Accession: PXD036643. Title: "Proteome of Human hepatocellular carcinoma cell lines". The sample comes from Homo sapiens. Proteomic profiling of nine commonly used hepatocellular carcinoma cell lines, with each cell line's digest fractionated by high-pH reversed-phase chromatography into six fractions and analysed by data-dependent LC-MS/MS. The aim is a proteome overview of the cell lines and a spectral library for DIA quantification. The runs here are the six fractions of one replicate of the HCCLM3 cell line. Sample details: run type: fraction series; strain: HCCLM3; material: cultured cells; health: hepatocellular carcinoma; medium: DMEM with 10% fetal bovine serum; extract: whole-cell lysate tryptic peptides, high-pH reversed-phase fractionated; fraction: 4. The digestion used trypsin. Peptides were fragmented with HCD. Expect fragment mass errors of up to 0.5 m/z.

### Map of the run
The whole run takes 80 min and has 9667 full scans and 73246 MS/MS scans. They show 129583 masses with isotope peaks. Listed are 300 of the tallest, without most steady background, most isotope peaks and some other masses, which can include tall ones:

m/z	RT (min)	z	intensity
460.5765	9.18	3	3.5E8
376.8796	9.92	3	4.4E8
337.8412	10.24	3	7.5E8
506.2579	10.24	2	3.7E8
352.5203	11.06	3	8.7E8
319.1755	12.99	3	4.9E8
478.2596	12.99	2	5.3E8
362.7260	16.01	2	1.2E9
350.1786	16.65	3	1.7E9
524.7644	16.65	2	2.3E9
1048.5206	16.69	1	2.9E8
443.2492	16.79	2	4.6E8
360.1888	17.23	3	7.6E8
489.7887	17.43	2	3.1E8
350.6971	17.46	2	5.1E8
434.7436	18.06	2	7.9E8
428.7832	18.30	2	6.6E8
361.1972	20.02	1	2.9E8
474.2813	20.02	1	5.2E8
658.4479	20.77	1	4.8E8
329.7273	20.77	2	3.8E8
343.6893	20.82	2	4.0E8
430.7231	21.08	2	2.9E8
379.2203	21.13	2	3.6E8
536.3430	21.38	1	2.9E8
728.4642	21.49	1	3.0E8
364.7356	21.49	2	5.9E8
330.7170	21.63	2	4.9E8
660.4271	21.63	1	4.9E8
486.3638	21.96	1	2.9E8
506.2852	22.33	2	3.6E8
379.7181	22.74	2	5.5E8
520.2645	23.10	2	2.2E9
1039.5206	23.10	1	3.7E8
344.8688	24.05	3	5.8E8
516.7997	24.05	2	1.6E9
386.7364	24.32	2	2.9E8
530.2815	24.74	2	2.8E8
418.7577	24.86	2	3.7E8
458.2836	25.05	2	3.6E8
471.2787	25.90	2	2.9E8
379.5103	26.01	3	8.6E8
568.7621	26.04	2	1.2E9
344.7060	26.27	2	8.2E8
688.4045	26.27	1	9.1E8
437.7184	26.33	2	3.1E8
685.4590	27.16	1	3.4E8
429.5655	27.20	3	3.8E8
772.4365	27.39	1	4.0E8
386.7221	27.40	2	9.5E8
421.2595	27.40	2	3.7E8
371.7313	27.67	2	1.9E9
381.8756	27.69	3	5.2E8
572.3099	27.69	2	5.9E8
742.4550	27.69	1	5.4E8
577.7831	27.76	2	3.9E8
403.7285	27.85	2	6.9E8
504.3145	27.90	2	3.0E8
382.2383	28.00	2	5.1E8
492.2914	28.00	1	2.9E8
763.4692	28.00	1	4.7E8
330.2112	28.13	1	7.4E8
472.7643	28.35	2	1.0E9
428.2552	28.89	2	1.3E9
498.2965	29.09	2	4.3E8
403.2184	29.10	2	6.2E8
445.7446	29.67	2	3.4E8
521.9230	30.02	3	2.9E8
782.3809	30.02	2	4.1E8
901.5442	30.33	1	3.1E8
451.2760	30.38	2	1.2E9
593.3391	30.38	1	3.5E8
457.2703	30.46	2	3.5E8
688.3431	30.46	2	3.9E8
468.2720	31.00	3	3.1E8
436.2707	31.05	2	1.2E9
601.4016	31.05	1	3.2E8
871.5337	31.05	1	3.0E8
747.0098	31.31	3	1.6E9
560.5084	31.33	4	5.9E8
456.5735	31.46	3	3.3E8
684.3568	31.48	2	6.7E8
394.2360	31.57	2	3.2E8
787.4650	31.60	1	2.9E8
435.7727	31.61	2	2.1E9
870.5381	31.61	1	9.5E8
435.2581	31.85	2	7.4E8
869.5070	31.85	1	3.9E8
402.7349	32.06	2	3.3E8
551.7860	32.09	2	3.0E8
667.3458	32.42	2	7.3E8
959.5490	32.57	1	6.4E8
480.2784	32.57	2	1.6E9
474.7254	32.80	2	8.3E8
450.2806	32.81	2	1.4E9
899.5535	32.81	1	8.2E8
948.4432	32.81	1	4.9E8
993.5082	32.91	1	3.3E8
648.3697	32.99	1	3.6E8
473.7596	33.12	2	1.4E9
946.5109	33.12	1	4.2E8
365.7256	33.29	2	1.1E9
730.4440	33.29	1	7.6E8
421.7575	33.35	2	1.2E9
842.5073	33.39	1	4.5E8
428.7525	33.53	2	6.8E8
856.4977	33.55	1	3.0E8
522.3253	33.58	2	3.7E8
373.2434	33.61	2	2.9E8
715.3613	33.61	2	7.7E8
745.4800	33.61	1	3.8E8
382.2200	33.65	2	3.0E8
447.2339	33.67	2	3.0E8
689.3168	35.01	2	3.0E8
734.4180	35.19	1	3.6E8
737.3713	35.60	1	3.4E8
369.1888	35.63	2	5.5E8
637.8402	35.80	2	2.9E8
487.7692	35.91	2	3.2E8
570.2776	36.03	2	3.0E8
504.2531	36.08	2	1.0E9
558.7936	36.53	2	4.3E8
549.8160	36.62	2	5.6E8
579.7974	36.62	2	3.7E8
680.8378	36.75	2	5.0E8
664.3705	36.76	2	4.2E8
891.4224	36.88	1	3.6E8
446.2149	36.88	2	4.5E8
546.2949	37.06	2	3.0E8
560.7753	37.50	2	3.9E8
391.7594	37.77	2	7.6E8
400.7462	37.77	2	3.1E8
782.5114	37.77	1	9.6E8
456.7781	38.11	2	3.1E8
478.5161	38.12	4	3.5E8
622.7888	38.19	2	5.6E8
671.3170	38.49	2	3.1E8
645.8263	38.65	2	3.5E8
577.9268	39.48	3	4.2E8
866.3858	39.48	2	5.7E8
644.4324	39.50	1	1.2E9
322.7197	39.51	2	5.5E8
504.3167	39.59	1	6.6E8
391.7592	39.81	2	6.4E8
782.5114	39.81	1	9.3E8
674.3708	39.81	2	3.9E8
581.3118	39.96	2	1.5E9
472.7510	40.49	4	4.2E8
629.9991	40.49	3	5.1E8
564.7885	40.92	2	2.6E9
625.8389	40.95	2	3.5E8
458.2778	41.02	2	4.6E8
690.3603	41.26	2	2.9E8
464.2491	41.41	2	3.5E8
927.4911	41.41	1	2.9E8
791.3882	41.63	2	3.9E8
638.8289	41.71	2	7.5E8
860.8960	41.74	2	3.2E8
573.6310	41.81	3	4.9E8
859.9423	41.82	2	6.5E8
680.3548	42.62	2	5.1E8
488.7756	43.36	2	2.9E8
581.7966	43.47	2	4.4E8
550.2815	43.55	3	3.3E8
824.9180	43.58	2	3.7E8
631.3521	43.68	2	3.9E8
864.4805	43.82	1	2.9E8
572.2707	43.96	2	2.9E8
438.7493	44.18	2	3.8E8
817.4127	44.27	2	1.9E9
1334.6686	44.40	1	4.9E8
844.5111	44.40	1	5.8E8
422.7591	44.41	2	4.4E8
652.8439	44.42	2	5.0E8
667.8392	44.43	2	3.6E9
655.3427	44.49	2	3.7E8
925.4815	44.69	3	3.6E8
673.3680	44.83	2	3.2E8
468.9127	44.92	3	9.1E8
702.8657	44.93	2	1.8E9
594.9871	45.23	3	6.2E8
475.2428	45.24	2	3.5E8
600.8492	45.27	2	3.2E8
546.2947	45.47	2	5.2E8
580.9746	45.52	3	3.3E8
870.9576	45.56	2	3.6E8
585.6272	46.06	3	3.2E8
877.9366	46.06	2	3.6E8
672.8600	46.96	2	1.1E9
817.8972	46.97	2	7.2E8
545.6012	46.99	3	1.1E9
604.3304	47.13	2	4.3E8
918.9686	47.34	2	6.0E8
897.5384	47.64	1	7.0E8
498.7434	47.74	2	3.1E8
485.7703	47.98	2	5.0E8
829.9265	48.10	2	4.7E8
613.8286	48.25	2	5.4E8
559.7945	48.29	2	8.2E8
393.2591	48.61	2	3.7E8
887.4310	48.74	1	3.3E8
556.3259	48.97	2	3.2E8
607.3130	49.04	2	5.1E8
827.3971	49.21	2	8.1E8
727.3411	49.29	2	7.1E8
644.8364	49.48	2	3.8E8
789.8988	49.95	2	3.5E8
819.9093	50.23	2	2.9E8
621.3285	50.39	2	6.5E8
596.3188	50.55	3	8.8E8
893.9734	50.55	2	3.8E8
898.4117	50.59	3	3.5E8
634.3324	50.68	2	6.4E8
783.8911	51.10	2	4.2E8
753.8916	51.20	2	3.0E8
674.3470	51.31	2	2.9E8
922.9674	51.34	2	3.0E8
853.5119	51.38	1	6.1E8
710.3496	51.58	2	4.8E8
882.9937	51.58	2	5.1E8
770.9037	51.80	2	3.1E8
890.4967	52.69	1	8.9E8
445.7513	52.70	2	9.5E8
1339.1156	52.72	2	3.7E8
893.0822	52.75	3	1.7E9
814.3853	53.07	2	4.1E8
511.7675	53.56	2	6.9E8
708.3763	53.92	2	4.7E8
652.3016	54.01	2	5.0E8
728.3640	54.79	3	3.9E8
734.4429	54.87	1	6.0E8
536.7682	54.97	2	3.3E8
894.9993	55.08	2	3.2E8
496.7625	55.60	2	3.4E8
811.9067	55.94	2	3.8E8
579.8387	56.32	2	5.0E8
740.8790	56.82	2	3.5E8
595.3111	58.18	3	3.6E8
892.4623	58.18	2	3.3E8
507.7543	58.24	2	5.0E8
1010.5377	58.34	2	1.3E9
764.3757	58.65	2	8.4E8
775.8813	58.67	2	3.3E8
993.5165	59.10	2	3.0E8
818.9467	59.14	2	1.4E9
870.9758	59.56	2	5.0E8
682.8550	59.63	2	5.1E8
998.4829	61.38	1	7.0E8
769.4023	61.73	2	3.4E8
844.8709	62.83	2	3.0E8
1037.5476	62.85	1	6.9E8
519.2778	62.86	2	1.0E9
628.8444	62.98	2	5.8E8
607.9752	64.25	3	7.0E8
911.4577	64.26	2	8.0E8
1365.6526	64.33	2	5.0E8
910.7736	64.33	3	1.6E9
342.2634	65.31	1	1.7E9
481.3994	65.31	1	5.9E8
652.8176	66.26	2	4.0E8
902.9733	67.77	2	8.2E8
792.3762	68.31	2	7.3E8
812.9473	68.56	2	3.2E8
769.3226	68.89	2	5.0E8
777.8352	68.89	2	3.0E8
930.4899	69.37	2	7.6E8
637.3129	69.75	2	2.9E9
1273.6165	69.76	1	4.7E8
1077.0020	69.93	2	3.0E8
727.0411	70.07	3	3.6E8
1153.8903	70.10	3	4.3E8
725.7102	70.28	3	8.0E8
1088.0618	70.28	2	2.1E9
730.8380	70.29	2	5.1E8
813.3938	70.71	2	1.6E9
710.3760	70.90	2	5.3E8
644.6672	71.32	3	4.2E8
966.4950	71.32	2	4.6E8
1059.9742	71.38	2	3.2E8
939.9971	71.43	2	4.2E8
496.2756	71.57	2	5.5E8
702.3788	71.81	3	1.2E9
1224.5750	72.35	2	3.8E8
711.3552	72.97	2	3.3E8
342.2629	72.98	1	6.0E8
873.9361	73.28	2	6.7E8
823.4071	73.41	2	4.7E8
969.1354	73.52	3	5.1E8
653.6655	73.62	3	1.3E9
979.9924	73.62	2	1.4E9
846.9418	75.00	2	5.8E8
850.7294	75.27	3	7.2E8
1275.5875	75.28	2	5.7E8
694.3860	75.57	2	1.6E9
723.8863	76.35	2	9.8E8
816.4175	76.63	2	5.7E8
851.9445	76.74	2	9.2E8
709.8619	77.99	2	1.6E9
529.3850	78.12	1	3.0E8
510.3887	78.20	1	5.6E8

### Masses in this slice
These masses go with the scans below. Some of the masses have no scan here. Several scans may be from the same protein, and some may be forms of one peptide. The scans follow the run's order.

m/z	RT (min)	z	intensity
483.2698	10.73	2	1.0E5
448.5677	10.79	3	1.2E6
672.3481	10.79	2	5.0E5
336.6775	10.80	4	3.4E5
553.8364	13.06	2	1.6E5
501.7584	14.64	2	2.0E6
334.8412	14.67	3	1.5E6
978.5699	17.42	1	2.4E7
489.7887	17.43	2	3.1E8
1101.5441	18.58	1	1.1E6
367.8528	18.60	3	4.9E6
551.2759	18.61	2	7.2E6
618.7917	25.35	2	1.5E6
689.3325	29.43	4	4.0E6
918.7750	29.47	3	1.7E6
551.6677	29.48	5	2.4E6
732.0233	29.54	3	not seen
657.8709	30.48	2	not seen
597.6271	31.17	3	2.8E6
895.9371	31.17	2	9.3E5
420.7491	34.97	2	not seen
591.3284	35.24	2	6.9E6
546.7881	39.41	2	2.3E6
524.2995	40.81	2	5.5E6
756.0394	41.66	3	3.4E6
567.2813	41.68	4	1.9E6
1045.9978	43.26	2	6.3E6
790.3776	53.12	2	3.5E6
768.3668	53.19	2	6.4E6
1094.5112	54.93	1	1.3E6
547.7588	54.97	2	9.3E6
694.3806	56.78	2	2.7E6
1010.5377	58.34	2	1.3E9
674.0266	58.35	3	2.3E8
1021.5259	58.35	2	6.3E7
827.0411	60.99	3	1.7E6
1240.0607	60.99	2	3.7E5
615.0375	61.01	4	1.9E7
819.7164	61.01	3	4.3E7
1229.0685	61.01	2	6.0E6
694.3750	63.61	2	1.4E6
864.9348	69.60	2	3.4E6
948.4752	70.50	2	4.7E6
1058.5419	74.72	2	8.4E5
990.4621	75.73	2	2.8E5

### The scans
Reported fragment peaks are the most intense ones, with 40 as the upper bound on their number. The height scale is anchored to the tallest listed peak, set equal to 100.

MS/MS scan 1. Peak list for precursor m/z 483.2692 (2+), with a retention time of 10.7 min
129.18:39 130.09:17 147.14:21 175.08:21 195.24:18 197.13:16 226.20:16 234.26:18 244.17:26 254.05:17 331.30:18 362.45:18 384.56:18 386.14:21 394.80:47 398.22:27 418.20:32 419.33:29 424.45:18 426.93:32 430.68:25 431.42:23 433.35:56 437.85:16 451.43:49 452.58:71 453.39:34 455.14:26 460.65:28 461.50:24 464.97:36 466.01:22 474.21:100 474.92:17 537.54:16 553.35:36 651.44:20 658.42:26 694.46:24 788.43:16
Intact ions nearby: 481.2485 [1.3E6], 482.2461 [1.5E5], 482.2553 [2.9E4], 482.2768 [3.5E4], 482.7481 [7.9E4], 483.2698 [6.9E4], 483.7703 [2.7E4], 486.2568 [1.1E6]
Possible sequences:
1) IHRPM(ox)APK: 0.75
Protein: CUE domain-containing protein 2 (CUEDC2, Q9H467), if the peptide is right
Interpreted peaks: y1-H2O at 129.18, y1 at 147.14, y2-H2O at 226.20, y2 at 244.17, y7 2+ at 426.93, prec-H2O 2+ at 474.21, b5 at 651.44

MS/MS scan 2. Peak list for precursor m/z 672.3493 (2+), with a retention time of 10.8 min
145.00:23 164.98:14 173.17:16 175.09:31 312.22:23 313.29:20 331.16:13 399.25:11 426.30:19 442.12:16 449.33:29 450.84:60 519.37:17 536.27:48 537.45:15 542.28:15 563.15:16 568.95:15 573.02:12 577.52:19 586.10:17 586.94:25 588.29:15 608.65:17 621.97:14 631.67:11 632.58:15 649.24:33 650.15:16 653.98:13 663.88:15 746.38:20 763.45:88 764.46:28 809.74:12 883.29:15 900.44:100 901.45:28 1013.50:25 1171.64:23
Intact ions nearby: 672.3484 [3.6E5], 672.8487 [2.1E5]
Possible sequences:
1) TAGTLHNLSHHR: 0.99
Protein: Catenin beta-1 (CTNNB1, P35222)
Interpreted peaks: a2 at 145.00, b2 at 173.17, y1 at 175.09, y2 at 312.22, b4 at 331.16, b5-H2O at 426.30, y3 at 449.33, y7 2+ at 450.84, y4 at 536.27, y4 M+1 at 537.45, y11 2+ at 621.97, y5 at 649.24, y5 M+1 at 650.15, y6-NH3 at 746.38, y6 at 763.45, y6 M+1 at 764.46, y7 at 900.44, y7 M+1 at 901.45, y8 at 1013.50, y10 at 1171.64

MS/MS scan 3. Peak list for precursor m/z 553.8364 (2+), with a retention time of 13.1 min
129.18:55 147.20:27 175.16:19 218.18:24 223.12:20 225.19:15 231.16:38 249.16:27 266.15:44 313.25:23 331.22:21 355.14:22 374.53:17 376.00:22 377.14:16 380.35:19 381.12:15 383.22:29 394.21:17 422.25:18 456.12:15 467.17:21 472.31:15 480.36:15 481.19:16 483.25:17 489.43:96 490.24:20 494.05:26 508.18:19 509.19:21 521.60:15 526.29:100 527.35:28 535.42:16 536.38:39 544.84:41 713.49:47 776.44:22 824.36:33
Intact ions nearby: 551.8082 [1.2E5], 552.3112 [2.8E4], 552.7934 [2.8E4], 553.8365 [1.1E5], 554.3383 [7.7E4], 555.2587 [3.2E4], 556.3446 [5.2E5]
Possible sequences:
1) KHQPTAIIAK: 0.99
Protein: Transketolase (TKT, P29401)
Interpreted peaks: y1-H2O at 129.18, y1 at 147.20, y2 at 218.18, b2-NH3 at 249.16, b2 at 266.15, y3-H2O at 313.25, y3 at 331.22, b3 at 394.21, prec-H2O 2+ at 544.84, y7 at 713.49, b7 at 776.44

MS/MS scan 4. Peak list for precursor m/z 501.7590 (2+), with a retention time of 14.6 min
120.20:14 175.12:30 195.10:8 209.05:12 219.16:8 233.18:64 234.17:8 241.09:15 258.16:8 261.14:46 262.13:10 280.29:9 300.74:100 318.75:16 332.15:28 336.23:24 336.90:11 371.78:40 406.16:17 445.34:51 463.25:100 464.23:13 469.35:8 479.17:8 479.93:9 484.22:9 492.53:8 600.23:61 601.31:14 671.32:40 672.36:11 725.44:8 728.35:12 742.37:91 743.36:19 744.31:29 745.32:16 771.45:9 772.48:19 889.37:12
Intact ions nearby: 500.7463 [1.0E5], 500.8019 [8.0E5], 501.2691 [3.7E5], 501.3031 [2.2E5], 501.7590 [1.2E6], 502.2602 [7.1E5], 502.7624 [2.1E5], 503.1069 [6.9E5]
Possible sequences:
1) LFAAHGGSSR: 0.99
Protein: Glutamine-dependent NAD(+) synthetase (NADSYN1, Q6IA69)
Interpreted peaks: Imm-F at 120.20, y1 at 175.12, a2 at 233.18, b2 at 261.14, y2 at 262.13, y6 2+ at 300.74, b3 at 332.15, y7 2+ at 336.23, y8 2+ at 371.78, y4 at 406.16, y9 2+ at 445.34, y5 at 463.25, y5 M+1 at 464.23, y6 at 600.23, y6 M+1 at 601.31, y7 at 671.32, y7 M+1 at 672.36, y8-NH3 at 725.44, y8 at 742.37, y8 M+1 at 743.36, y9 at 889.37

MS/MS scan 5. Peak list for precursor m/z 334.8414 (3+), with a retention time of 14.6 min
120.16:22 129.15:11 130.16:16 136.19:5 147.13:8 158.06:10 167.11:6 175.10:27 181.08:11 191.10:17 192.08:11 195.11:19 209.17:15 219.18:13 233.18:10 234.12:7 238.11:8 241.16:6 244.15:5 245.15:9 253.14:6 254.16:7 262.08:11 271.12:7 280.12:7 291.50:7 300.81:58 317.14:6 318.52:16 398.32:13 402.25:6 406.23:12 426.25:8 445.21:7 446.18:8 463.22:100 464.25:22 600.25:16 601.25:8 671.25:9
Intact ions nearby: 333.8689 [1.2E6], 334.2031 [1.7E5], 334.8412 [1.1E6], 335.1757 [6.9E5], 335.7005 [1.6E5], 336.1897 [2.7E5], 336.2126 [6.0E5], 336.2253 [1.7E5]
The same neutral mass as scan 4, at another charge and at about the same time. Recurring here: scan 4's y1, y2, y4, y5, y6, y6 2+ and y7.
Possible sequences:
1) LFAAHGGSSR: 0.99
Protein: Glutamine-dependent NAD(+) synthetase (NADSYN1, Q6IA69)
Interpreted peaks: Imm-F at 120.16, y1-NH3 at 158.06, y1 at 175.10, a2 at 233.18, y2-NH3 at 245.15, y2 at 262.08, b5 2+ at 271.12, y6 2+ at 300.81, y4 at 406.23, y5-NH3 at 446.18, y5 at 463.22, y5 M+1 at 464.25, y6 at 600.25, y6 M+1 at 601.25, y7 at 671.25

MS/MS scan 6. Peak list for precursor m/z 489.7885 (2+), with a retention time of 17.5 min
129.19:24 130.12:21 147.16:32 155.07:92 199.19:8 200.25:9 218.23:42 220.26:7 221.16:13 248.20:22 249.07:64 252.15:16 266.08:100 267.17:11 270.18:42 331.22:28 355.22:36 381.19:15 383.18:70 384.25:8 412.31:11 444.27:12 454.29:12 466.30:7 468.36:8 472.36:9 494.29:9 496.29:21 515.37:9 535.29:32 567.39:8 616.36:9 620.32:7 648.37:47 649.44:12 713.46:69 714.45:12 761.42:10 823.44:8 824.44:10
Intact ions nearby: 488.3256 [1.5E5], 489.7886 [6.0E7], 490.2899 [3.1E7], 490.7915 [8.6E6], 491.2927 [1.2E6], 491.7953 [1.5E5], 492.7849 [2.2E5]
Against scan 3, this peptide measures about 128.10 Da lighter. Shared peaks include that scan's y1, y2, y3 and y7. Shifted by that mass: that scan's b3 to 266.08 (b2 here), b7 to 648.37 (b6 here).
Possible sequences:
1) HQPTAIIAK: 0.99
Protein: Transketolase (TKT, P29401)
Interpreted peaks: y1-H2O at 129.19, y1 at 147.16, y2-H2O at 200.25, y2 at 218.23, b2-H2O at 248.20, b2-NH3 at 249.07, b2 at 266.08, y3 at 331.22, b7 2+ at 381.19, y8-H2O 2+ at 412.31, y4 at 444.27, y5 at 515.37, b5 at 535.29, y6 at 616.36, a6 at 620.32, b6 at 648.37, b6 M+1 at 649.44, y7 at 713.46, y7 M+1 at 714.45, b7 at 761.42, y8-H2O at 823.44

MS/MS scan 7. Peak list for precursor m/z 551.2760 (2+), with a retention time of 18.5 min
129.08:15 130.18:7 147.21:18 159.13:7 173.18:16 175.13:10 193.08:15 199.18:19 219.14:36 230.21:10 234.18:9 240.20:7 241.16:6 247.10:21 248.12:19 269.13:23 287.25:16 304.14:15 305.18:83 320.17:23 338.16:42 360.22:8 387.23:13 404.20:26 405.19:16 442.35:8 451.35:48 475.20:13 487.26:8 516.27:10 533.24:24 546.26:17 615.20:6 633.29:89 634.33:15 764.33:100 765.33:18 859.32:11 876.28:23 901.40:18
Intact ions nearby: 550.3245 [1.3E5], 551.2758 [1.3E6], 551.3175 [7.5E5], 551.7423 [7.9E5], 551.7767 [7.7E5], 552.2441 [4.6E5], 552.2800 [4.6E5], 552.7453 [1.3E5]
Possible sequences:
1) SLHMSAAAASR: 0.99
Protein: Metastasis-associated protein MTA2 (MTA2, O94776) (or a close relative)
Interpreted peaks: a2 at 173.18, y1 at 175.13, b3-H2O at 320.17, b3 at 338.16, y4-NH3 at 387.23, y4 at 404.20, y9-H2O 2+ at 442.35, y9 2+ at 451.35, y5 at 475.20, y6 at 546.26, y7-H2O at 615.20, y7 at 633.29, y7 M+1 at 634.33, y8 at 764.33, y8 M+1 at 765.33, y9 at 901.40

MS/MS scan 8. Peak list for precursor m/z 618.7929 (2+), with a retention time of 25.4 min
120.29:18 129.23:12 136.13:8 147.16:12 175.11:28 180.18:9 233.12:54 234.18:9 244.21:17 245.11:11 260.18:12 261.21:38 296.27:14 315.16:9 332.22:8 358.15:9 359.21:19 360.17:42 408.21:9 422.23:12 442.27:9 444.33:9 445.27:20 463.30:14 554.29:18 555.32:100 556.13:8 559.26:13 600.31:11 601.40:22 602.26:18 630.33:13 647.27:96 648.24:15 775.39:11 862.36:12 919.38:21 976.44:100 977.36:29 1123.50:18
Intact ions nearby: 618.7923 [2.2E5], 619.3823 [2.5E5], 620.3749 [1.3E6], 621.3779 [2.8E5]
Possible sequences:
1) LFGGSQPQSC(cam)R: 0.99
Protein: Kelch-like protein 7 (KLHL7, Q8IXQ5)
Interpreted peaks: y1 at 175.11, a2 at 233.12, b2 at 261.21, y5-H2O 2+ at 315.16, b4-NH3 at 358.15, y3 at 422.23, y5-NH3 at 630.33, y5 at 647.27, y5 M+1 at 648.24, y6 at 775.39, y7 at 862.36, y8 at 919.38, y9 at 976.44, y9 M+1 at 977.36, y10 at 1123.50

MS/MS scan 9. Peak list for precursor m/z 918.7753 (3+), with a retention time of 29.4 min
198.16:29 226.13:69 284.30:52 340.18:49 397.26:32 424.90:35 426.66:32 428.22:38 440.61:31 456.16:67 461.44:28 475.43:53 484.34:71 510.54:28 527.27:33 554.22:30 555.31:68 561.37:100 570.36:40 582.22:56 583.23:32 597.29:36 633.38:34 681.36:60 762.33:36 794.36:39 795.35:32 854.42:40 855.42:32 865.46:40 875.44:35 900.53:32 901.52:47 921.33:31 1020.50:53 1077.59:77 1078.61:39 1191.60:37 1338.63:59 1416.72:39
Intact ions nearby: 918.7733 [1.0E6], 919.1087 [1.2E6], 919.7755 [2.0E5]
Possible sequences:
1) GNFHVSTHSATAQPQNPDMTHVIHK: 0.99
Protein: Endoplasmic reticulum-Golgi intermediate compartment protein 1 (ERGIC1, Q969X5)
Interpreted peaks: y2 at 284.30, y3 at 397.26, b4 at 456.16, b9 2+ at 484.34, b5 at 555.31, b11 2+ at 570.36, y5 at 633.38, y7 at 865.46, b10-H2O at 1020.50, y9 at 1077.59, y9 M+1 at 1078.61, y10 at 1191.60, b13 at 1338.63, y12 at 1416.72

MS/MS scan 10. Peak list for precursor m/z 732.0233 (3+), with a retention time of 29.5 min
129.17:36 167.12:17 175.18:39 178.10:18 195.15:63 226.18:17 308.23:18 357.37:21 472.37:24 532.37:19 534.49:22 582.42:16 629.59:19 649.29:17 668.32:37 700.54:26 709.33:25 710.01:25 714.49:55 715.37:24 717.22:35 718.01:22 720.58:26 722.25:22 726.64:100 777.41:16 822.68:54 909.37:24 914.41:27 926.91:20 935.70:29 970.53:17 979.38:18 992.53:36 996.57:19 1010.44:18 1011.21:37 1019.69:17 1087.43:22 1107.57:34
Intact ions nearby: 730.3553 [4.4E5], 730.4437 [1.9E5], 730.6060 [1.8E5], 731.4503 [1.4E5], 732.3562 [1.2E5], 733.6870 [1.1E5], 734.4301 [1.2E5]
Possible sequences: unassigned

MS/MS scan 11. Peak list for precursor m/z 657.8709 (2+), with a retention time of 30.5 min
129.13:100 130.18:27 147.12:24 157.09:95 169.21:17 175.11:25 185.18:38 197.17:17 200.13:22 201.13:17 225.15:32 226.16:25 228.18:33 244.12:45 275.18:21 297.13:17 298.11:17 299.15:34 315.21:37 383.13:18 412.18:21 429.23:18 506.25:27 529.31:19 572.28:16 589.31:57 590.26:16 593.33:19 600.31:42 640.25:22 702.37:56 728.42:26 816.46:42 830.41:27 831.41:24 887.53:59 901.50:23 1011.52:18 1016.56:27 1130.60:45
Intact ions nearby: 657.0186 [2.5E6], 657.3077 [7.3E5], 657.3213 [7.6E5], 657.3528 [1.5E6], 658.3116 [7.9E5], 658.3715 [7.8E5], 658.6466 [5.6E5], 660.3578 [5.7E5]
Possible sequences:
1) LANEANISTLLR: 0.99
Protein: AP-3 complex subunit beta-1 (AP3B1, O00203)
Interpreted peaks: a2 or y1-H2O at 157.09, y1 at 175.11, b2 at 185.18, b3 at 299.15, y5-NH3 at 572.28, y5 at 589.31, y5 M+1 at 590.26, y6 at 702.37, y7 at 816.46, y8 at 887.53, y9 at 1016.56, y10 at 1130.60

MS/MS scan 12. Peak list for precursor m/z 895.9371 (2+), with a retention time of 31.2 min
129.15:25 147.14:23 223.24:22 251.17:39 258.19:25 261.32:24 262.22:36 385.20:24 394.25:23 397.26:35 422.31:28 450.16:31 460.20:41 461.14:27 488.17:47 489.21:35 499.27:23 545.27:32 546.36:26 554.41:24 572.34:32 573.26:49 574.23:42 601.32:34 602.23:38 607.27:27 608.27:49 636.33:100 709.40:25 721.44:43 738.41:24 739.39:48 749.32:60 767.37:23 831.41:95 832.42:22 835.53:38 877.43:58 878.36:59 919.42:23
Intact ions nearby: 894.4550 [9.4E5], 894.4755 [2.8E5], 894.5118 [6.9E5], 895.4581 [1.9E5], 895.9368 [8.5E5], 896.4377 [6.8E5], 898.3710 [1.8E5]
Possible sequences:
1) FSVTHHYLVQESTDK: 0.99
Protein: Rab3 GTPase-activating protein catalytic subunit (RAB3GAP1, Q15042)
Interpreted peaks: y1-H2O at 129.15, y1 at 147.14, y2 at 262.22, y4 at 450.16, y8 2+ at 460.20, b5-H2O at 554.41, b5 at 572.34, b6 at 709.40, y8 at 919.42

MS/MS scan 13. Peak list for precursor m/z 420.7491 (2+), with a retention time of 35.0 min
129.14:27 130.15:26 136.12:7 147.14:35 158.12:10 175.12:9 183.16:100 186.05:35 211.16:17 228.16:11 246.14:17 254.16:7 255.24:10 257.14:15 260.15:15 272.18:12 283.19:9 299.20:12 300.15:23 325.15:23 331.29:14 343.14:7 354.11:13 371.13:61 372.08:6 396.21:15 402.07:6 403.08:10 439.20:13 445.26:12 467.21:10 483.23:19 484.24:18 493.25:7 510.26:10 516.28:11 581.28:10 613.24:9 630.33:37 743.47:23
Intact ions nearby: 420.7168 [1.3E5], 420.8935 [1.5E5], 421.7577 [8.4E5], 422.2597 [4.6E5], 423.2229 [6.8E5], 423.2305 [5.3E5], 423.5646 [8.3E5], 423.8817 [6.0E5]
Possible sequences:
1) PINANAIK: 0.99
Protein: Metastasis-associated protein MTA2 (MTA2, O94776)
Interpreted peaks: y1-H2O at 129.14, y1 at 147.14, a2 at 183.16, b2 at 211.16, y2 at 260.15, b3 at 325.15, y3 at 331.29, b4 at 396.21, y4 at 445.26, b5-NH3 at 493.25, b5 at 510.26, y5 at 516.28, b6 at 581.28, y6 at 630.33, y7 at 743.47

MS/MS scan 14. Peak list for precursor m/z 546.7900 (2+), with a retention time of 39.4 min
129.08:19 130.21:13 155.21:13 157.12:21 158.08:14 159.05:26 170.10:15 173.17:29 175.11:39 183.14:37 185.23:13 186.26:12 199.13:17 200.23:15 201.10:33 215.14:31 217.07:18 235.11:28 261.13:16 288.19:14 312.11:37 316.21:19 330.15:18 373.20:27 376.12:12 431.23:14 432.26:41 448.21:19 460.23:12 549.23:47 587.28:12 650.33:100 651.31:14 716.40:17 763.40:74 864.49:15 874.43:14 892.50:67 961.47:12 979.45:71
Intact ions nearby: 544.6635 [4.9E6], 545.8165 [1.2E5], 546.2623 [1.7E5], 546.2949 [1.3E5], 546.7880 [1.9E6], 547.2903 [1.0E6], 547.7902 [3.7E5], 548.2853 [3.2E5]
Possible sequences:
1) LSELTTC(cam)LR: 0.99
Protein: Stromal interaction molecule 2 (STIM2, Q9P246)
Interpreted peaks: y1-H2O at 157.12, a2 at 173.17, y1 at 175.11, b2-H2O at 183.14, b2 at 201.10, y2 at 288.19, b3-H2O at 312.11, b3 at 330.15, y6-H2O 2+ at 373.20, y3-NH3 at 431.23, y3 at 448.21, y4 at 549.23, y5 at 650.33, y5 M+1 at 651.31, y6 at 763.40, y7-H2O at 874.43, y7 at 892.50, y8-H2O at 961.47, y8 at 979.45

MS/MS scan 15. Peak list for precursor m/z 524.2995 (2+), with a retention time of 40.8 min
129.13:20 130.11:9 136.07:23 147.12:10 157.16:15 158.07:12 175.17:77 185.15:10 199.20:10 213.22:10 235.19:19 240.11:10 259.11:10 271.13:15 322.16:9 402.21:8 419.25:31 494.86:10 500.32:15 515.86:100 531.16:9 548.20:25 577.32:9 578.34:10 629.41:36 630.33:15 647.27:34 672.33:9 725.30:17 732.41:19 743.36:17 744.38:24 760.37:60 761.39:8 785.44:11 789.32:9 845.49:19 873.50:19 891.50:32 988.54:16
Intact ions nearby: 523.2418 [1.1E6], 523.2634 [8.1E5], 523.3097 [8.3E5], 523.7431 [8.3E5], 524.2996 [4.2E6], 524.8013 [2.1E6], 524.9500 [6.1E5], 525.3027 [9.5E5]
Possible sequences:
1) RFDEVLIR: 0.99
Protein: Unconventional myosin-Ic (MYO1C, O00159)
Interpreted peaks: a1 at 129.13, y1-H2O at 157.16, y1 at 175.17, y2-NH3 at 271.13, b3-NH3 at 402.21, b3 at 419.25, y4 at 500.32, b4-NH3 at 531.16, b4 at 548.20, y5 at 629.41, y5 M+1 at 630.33, b5 at 647.27, a6 at 732.41, b6-NH3 at 743.36, y6 at 744.38, b6 at 760.37, b6 M+1 at 761.39, a7 at 845.49, b7 at 873.50, y7 at 891.50

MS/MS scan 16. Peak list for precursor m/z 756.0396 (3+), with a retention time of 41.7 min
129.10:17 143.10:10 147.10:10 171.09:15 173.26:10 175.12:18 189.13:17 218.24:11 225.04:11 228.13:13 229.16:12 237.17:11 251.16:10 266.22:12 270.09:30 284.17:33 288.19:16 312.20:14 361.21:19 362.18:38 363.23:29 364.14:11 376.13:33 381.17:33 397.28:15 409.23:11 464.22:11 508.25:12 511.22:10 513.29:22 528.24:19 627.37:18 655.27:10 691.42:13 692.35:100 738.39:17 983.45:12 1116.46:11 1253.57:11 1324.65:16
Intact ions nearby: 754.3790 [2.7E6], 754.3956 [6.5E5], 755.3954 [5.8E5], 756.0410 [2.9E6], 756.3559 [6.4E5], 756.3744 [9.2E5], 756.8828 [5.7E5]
Possible sequences:
1) STVFGTLHVAHSSSLDEVDHK: 0.90
Protein: Stromal interaction molecule 2 (STIM2, Q9P246)
Interpreted peaks: y1-H2O at 129.10, y1 at 147.10, b2-H2O at 171.09, b2 at 189.13, b4 2+ at 218.24, y2-H2O at 266.22, b3-H2O at 270.09, y2 at 284.17, b3 at 288.19, y3-H2O at 381.17, y5 at 627.37, b19-H2O 2+ or b19-NH3 2+ at 983.45, y10 at 1116.46, y11 at 1253.57, y12 or b13 at 1324.65

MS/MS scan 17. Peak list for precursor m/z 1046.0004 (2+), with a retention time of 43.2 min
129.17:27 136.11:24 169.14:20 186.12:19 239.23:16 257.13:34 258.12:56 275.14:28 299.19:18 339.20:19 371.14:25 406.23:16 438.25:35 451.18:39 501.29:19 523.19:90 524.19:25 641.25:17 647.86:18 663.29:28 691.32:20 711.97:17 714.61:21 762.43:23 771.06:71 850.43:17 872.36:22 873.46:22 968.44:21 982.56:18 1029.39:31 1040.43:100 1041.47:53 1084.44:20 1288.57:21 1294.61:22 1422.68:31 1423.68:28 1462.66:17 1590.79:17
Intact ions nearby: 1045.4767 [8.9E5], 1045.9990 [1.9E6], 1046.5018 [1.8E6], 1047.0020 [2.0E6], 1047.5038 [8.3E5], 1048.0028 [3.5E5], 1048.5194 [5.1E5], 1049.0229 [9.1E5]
Possible sequences: unidentified

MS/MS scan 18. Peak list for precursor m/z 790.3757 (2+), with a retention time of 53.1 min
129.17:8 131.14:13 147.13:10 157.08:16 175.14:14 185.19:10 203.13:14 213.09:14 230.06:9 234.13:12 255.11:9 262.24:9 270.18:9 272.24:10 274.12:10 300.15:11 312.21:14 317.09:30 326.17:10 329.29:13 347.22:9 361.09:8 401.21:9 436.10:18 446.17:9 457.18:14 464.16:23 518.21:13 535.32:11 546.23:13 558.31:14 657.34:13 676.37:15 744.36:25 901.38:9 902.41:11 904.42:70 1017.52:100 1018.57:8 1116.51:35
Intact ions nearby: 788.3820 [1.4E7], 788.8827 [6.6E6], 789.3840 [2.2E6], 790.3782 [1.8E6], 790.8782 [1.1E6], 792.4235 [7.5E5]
Possible sequences:
1) SDNFVIC(cam)SVTGAGPR: 0.99
Protein: Biorientation of chromosomes in cell division protein 1-like 1 (BOD1L1, Q8NFC6)
Interpreted peaks: y1-H2O at 157.08, y1 at 175.14, b2-H2O at 185.19, b2 at 203.13, y2-NH3 at 255.11, y2 at 272.24, b3-NH3 at 300.15, y3-NH3 at 312.21, b3 at 317.09, y3 or y7 2+ at 329.29, a4 at 436.10, b4-H2O at 446.17, y5 at 457.18, b4 at 464.16, a5 at 535.32, b5-NH3 at 546.23, y6 at 558.31, y7 at 657.34, b6 at 676.37, y8 at 744.36, y9 at 904.42, y10 at 1017.52, y10 M+1 at 1018.57, y11 at 1116.51

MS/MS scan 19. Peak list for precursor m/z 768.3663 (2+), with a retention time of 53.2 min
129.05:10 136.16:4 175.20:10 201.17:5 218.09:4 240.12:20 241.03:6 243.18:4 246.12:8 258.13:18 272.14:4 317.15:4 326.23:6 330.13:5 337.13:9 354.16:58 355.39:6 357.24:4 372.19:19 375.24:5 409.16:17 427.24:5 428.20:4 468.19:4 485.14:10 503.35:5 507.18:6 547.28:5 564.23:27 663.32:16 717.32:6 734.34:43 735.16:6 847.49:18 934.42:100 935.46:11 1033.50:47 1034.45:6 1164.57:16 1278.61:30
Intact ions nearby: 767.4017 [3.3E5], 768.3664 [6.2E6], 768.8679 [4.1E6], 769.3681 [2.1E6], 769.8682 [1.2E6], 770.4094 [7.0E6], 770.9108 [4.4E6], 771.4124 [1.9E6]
Possible sequences:
1) EQNMVSIAVGC(cam)ATR: 0.99
Protein: Transketolase (TKT, P29401)
Interpreted peaks: y1 at 175.20, b2-H2O at 240.12, b2 at 258.13, y3-NH3 at 330.13, b3-H2O at 354.16, b3 at 372.19, y9 2+ at 468.19, b4-H2O at 485.14, b4 at 503.35, y4 at 507.18, y5-NH3 at 547.28, y5 at 564.23, y6 at 663.32, y7-NH3 at 717.32, y7 at 734.34, y7 M+1 at 735.16, y8 at 847.49, y9 at 934.42, y9 M+1 at 935.46, y10 at 1033.50, y10 M+1 at 1034.45, y11 at 1164.57, y12 at 1278.61

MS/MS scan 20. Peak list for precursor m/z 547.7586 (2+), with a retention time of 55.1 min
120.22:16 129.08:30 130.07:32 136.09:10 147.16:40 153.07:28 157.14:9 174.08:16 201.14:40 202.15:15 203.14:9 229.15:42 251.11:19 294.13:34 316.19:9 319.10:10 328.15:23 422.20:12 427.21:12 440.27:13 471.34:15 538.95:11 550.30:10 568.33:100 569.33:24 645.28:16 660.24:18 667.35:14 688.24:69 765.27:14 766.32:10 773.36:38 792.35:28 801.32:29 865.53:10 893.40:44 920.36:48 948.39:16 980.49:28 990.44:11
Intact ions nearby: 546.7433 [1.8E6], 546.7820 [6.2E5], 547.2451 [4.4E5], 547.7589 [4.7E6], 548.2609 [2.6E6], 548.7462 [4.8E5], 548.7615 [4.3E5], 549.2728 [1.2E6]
Possible sequences:
1) NSTFSEIFK with a sodium ion in place of a proton (+21.982 Da) (unlocalised): 0.90
Protein: Transketolase (TKT, P29401)
Interpreted peaks: y1-H2O at 129.08, y1-NH3 at 130.07, y1 at 147.16, a2 at 174.08, y2 at 294.13, a4 at 422.20, prec-H2O 2+ at 538.95, y5 at 645.28, a6 at 660.24, b6 at 688.24, y6 at 792.35, b7 at 801.32, y7 at 893.40, b8 at 948.39, y8 at 980.49

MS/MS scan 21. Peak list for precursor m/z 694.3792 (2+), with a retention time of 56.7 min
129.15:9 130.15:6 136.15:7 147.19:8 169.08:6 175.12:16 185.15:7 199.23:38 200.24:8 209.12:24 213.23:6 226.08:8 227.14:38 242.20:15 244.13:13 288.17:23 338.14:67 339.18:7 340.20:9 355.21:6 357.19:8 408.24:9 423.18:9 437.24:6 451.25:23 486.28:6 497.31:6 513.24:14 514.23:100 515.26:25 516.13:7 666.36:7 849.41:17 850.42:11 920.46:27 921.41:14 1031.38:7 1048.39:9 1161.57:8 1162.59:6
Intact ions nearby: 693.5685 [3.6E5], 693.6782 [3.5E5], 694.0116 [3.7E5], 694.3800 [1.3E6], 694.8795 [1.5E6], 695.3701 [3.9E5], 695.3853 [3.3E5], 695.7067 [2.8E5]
Possible sequences:
1) LLLQAGYDPELR: 0.95
Protein: Protein phosphatase 1 regulatory subunit 12C (PPP1R12C, Q9BZL4)
Interpreted peaks: Imm-Y at 136.15, y1 at 175.12, a2 at 199.23, b2-H2O at 209.12, b2 at 227.14, y2 at 288.17, b3 at 340.20, b4-NH3 at 451.25, y4-NH3 at 497.31, y4 at 514.23, y4 M+1 at 515.26, y7 at 849.41, y7 M+1 at 850.42, y8 at 920.46, y8 M+1 at 921.41, y9-NH3 at 1031.38, y9 at 1048.39, y10 at 1161.57, y10 M+1 at 1162.59

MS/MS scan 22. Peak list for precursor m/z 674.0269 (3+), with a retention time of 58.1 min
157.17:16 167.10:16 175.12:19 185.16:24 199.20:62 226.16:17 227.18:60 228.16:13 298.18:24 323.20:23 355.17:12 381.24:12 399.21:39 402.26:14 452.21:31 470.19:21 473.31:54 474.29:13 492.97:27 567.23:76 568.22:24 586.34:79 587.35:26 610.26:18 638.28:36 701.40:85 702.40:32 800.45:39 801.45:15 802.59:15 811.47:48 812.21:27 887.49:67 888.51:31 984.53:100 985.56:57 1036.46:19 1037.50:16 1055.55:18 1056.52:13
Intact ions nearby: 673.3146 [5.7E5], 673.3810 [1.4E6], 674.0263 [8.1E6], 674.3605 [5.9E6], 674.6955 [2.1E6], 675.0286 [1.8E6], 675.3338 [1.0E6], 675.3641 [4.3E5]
Possible sequences:
1) ILATPPQEDAPSVDIANIR: 0.99
Protein: Transketolase (TKT, P29401)
Interpreted peaks: y1-H2O at 157.17, y1 at 175.12, a2 at 199.20, b2 at 227.18, b3 at 298.18, b4-H2O at 381.24, b4 at 399.21, y3 at 402.26, y4 at 473.31, y4 M+1 at 474.29, y9 2+ at 492.97, b11 2+ at 567.23, y5 at 586.34, y5 M+1 at 587.35, y6 at 701.40, y6 M+1 at 702.40, y7 at 800.45, y7 M+1 at 801.45, y15-H2O 2+ at 802.59, y15 2+ at 811.47, y8 at 887.49, y8 M+1 at 888.51, y9 at 984.53, y9 M+1 at 985.56, b10 at 1036.46, b10 M+1 at 1037.50, y10 at 1055.55, y10 M+1 at 1056.52

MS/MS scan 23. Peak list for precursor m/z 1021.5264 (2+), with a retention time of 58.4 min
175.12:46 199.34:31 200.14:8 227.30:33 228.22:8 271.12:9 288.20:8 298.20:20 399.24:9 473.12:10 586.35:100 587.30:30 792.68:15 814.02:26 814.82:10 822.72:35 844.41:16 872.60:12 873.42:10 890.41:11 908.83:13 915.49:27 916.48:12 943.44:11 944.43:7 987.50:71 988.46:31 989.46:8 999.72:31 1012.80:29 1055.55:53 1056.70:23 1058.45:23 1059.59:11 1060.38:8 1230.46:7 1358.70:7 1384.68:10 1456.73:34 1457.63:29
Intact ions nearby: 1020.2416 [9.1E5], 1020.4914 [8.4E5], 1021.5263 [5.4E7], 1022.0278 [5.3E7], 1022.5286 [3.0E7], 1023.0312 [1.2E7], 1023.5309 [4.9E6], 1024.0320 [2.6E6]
Compared with scan 22, the neutral mass is about 21.98 Da heavier. Recurring here: that scan's b2, b3, b4, y1, y4, y5 and y10. Moved by the same mass, divided by the ion's charge: scan 22's b10 to 1058.45, y15 2+ to 822.72.
Possible sequences:
1) ILATPPQEDAPSVDIANIR + a sodium ion in place of a proton (+21.982 Da) (site open): 0.90
Protein: Transketolase (TKT, P29401)
Interpreted peaks: y1 at 175.12, a2 at 199.34, b2 at 227.30, y2-NH3 at 271.12, y2 at 288.20, b3 at 298.20, b4 at 399.24, y4 at 473.12, y5 at 586.35, y5 M+1 at 587.30, y15 2+ at 822.72, a8 at 844.41, b8 at 872.60, y17 2+ at 908.83, b9 at 987.50, b9 M+1 at 988.46, prec-H2O 2+ at 1012.80, y10 at 1055.55, y10 M+1 at 1056.70, b10 at 1058.45, b10 M+1 at 1059.59, b14 at 1456.73, b14 M+1 at 1457.63

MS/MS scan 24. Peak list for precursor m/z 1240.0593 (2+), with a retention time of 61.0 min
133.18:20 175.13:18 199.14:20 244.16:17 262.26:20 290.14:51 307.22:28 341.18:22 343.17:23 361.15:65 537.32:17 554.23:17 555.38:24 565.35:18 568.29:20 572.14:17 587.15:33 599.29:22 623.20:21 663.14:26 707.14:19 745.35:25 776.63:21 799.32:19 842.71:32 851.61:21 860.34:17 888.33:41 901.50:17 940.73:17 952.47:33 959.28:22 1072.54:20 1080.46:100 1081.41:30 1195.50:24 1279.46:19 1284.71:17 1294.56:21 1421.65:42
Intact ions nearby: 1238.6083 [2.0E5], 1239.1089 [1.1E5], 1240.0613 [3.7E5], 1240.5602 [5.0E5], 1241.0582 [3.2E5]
Possible sequences: none found

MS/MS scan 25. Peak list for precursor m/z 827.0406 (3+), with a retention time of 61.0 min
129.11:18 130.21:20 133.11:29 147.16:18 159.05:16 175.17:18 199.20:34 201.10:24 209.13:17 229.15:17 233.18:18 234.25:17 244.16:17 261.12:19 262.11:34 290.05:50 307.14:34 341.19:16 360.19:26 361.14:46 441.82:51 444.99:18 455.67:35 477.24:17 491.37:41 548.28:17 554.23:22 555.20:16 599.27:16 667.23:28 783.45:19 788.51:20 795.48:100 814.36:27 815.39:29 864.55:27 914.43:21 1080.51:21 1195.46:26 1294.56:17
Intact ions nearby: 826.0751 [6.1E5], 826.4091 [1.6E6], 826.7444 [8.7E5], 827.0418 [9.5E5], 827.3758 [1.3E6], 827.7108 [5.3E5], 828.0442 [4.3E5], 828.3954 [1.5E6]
Possible sequences: not identified

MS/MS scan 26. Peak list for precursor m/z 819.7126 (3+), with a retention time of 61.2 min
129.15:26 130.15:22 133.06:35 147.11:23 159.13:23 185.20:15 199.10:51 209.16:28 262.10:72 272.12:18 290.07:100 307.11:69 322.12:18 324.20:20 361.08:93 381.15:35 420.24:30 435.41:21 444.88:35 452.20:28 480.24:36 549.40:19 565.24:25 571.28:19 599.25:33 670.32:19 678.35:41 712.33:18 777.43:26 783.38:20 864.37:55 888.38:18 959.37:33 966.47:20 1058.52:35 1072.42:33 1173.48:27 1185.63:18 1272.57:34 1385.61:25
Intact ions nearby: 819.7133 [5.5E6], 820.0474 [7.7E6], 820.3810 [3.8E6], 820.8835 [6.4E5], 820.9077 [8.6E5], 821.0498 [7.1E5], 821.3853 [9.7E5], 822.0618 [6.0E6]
Possible sequences:
1) C(cam)EAFGWHAIIVDGHSVEELC(cam)K: 0.99
Protein: Transketolase (TKT, P29401)
Interpreted peaks: y1-H2O at 129.15, a1 at 133.06, y1 at 147.11, Imm-W at 159.13, a2 at 262.10, b2-H2O at 272.12, b2 at 290.07, y2 at 307.11, b3 at 361.08, y3 at 420.24, b7 2+ at 444.88, b8 2+ at 480.24, y4 at 549.40, b5 at 565.24, y5 at 678.35, y6 at 777.43, y7 at 864.37, b7 at 888.38, b8 at 959.37, y17-H2O 2+ at 966.47, y9 at 1058.52, b9 at 1072.42, y10 at 1173.48, b10 at 1185.63, y11 at 1272.57, y12 at 1385.61

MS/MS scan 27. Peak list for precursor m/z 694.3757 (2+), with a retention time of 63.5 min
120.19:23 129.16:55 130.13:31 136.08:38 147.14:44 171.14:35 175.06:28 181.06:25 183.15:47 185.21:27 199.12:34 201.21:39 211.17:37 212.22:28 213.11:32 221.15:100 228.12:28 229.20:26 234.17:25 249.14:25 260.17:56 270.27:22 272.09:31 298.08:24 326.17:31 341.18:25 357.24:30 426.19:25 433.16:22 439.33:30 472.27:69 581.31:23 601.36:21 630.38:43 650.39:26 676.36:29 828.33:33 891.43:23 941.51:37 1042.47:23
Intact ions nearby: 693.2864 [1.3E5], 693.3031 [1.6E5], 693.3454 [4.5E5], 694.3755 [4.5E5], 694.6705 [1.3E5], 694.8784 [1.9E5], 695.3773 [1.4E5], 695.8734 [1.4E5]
Possible sequences:
1) TFPTINIEPDIK: 0.99
Protein: Glutathione peroxidase 2 (GPX2, P18283)
Interpreted peaks: Imm-F at 120.19, y1-H2O at 129.16, y1 at 147.14, a2 at 221.15, b2 at 249.14, y2 at 260.17, y4 at 472.27, y5 at 601.36, y7 at 828.33, y8 at 941.51, y9 at 1042.47

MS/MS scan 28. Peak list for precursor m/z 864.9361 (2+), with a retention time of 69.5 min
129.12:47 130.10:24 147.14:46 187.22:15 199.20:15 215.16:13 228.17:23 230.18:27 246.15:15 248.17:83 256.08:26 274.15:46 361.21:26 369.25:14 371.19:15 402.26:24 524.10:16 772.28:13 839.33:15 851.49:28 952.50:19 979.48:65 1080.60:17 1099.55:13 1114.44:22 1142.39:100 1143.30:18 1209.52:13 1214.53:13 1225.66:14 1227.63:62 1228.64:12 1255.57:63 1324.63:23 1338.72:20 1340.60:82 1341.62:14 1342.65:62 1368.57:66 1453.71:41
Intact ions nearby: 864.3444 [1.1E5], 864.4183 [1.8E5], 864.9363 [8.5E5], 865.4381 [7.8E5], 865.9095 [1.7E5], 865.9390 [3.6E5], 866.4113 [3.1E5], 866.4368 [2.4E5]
Possible sequences:
1) DGTIDFTPGSELLITK with a sodium ion in place of a proton (+21.982 Da) (unlocalised): 0.90
Protein: Unconventional myosin-Ic (MYO1C, O00159)
Interpreted peaks: y1-H2O at 129.12, y1 at 147.14, y2-H2O at 230.18, a3 at 246.15, y2 at 248.17, b3-H2O at 256.08, b3 at 274.15, y3 at 361.21, b4-H2O at 369.25, y9 at 979.48, y10 at 1080.60, a11 at 1114.44, b11 at 1142.39, b11 M+1 at 1143.30, y11 at 1227.63, y11 M+1 at 1228.64, b12 at 1255.57, y12-H2O at 1324.63, y12 at 1342.65, b13 at 1368.57, a14 at 1453.71

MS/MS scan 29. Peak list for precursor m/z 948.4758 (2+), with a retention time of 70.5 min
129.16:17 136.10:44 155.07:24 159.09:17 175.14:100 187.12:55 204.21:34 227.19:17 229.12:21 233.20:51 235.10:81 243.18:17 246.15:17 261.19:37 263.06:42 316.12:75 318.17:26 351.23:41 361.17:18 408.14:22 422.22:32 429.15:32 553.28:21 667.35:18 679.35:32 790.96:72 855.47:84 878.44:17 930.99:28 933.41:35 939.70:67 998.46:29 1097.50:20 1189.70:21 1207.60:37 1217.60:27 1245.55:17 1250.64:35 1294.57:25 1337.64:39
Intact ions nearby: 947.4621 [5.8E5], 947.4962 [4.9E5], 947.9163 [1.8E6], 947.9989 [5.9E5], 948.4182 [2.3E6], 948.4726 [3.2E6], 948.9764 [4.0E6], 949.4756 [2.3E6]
Possible sequences: no peptide assigned

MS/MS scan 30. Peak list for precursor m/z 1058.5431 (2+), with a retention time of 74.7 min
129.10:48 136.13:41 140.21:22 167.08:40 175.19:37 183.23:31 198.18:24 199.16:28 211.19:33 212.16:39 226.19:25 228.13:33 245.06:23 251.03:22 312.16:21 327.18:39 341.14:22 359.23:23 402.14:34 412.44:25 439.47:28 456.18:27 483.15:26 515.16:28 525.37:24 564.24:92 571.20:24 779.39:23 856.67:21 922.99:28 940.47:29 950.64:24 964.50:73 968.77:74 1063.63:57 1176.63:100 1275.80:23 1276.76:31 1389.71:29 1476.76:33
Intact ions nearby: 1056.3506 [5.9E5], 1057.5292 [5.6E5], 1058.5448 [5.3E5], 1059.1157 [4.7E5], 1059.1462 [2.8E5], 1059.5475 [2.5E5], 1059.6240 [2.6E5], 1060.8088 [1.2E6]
Possible sequences:
1) IPTGAEASNVLVGEVDFLER: 0.99
Protein: Sodium bicarbonate cotransporter 3 (SLC4A7, Q9Y6M7)
Interpreted peaks: y1 at 175.19, a2 at 183.23, b2 at 211.19, b3 at 312.16, a4 at 341.14, y4 at 564.24, b10 at 940.47, y8 at 964.50, y9 at 1063.63, y10 at 1176.63, y11 at 1275.80, y12 at 1389.71, y13 at 1476.76

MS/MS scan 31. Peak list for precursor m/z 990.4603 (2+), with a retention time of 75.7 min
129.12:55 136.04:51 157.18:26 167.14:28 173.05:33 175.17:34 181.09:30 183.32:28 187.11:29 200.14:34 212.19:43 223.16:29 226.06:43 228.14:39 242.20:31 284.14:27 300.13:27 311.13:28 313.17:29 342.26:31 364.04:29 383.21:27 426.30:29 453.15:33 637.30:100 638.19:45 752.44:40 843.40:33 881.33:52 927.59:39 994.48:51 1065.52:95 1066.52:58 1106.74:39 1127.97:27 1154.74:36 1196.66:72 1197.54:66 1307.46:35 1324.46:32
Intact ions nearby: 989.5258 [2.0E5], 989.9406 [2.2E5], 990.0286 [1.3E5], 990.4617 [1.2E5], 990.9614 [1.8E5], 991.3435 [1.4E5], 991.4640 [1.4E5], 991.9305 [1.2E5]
Possible sequences:
1) IGEDGPSQMALEDLAMFR: 0.99
Protein: Transketolase (TKT, P29401)
Interpreted peaks: y1-H2O at 157.18, y1 at 175.17, b3 at 300.13, y3 at 453.15, y5 at 637.30, y5 M+1 at 638.19, y6 at 752.44, y7 at 881.33, y8 at 994.48, y9 at 1065.52, y9 M+1 at 1066.52, y10 at 1196.66, y10 M+1 at 1197.54, y11 at 1324.46

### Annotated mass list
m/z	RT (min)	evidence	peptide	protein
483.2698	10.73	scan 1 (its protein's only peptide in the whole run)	IHRPM(ox)APK (uncertain)	CUEDC2, if the peptide is right (rests on one peptide)
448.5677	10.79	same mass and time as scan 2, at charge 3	TAGTLHNLSHHR	CTNNB1
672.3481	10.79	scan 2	TAGTLHNLSHHR	CTNNB1
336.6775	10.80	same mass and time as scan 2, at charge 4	TAGTLHNLSHHR	CTNNB1
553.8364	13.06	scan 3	KHQPTAIIAK	TKT
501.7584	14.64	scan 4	LFAAHGGSSR	NADSYN1
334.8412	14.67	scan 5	LFAAHGGSSR	NADSYN1
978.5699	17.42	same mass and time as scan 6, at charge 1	HQPTAIIAK	TKT
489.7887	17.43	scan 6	HQPTAIIAK	TKT
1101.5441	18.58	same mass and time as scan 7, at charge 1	SLHMSAAAASR	MTA2 (or a close relative)
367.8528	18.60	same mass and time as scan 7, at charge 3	SLHMSAAAASR	MTA2 (or a close relative)
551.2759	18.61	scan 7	SLHMSAAAASR	MTA2 (or a close relative)
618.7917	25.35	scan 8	LFGGSQPQSC(cam)R	KLHL7
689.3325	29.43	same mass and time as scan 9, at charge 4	GNFHVSTHSATAQPQNPDMTHVIHK	ERGIC1
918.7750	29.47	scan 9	GNFHVSTHSATAQPQNPDMTHVIHK	ERGIC1
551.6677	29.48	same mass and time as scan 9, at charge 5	GNFHVSTHSATAQPQNPDMTHVIHK	ERGIC1
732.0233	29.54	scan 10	unassigned	-
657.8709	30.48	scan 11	LANEANISTLLR	AP3B1
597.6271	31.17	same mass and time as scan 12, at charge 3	FSVTHHYLVQESTDK	RAB3GAP1
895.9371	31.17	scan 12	FSVTHHYLVQESTDK	RAB3GAP1
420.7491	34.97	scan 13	PINANAIK	MTA2
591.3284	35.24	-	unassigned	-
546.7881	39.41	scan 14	LSELTTC(cam)LR	STIM2
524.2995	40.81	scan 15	RFDEVLIR	MYO1C
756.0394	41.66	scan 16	STVFGTLHVAHSSSLDEVDHK	STIM2
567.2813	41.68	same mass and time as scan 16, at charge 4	STVFGTLHVAHSSSLDEVDHK	STIM2
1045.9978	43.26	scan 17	unassigned	-
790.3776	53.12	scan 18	SDNFVIC(cam)SVTGAGPR	BOD1L1
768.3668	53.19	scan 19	EQNMVSIAVGC(cam)ATR	TKT
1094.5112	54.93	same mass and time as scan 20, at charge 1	NSTFSEIFK + a sodium ion in place of a proton (+21.982 Da) (site open)	TKT
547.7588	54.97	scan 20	NSTFSEIFK with a sodium ion in place of a proton (+21.982 Da) (unlocalised)	TKT
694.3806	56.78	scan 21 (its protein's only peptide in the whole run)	LLLQAGYDPELR	PPP1R12C (rests on one peptide)
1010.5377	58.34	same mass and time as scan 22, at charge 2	ILATPPQEDAPSVDIANIR	TKT
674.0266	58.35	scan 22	ILATPPQEDAPSVDIANIR	TKT
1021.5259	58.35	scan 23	ILATPPQEDAPSVDIANIR with a sodium ion in place of a proton (+21.982 Da); the site is not settled	TKT
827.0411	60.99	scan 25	unassigned	-
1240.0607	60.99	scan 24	unassigned	-
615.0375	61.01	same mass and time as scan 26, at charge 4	C(cam)EAFGWHAIIVDGHSVEELC(cam)K	TKT
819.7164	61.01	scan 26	C(cam)EAFGWHAIIVDGHSVEELC(cam)K	TKT
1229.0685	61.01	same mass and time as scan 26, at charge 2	C(cam)EAFGWHAIIVDGHSVEELC(cam)K	TKT
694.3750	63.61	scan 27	TFPTINIEPDIK	GPX2
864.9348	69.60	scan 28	DGTIDFTPGSELLITK and a sodium ion in place of a proton (+21.982 Da), position not fixed by the fragments	MYO1C
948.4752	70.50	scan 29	unassigned	-
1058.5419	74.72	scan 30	IPTGAEASNVLVGEVDFLER	SLC4A7
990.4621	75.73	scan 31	IGEDGPSQMALEDLAMFR	TKT

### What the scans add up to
- Scans 3, 6, 19, 20, 22, 23, 26 and 31: 7 peptides of Transketolase (TKT, P29401). These scans cover residues 206-226, 232-241, 284-302, 344-352, 366-379 and 421-438 of its 623 residues.
- Scans 7 and 13: 2 peptides of Metastasis-associated protein MTA2 (MTA2, O94776). These scans cover residues 217-227 and 485-492 of its 668 residues. 1 of the peptides could also come from a close relative.
- Scans 14 and 16: 2 peptides of Stromal interaction molecule 2 (STIM2, Q9P246). These scans cover residues 392-412 and 420-428 of its 746 residues.
- Scans 15 and 28: 2 peptides of Unconventional myosin-Ic (MYO1C, O00159). These scans cover residues 636-643 and 1032-1047 of its 1063 residues.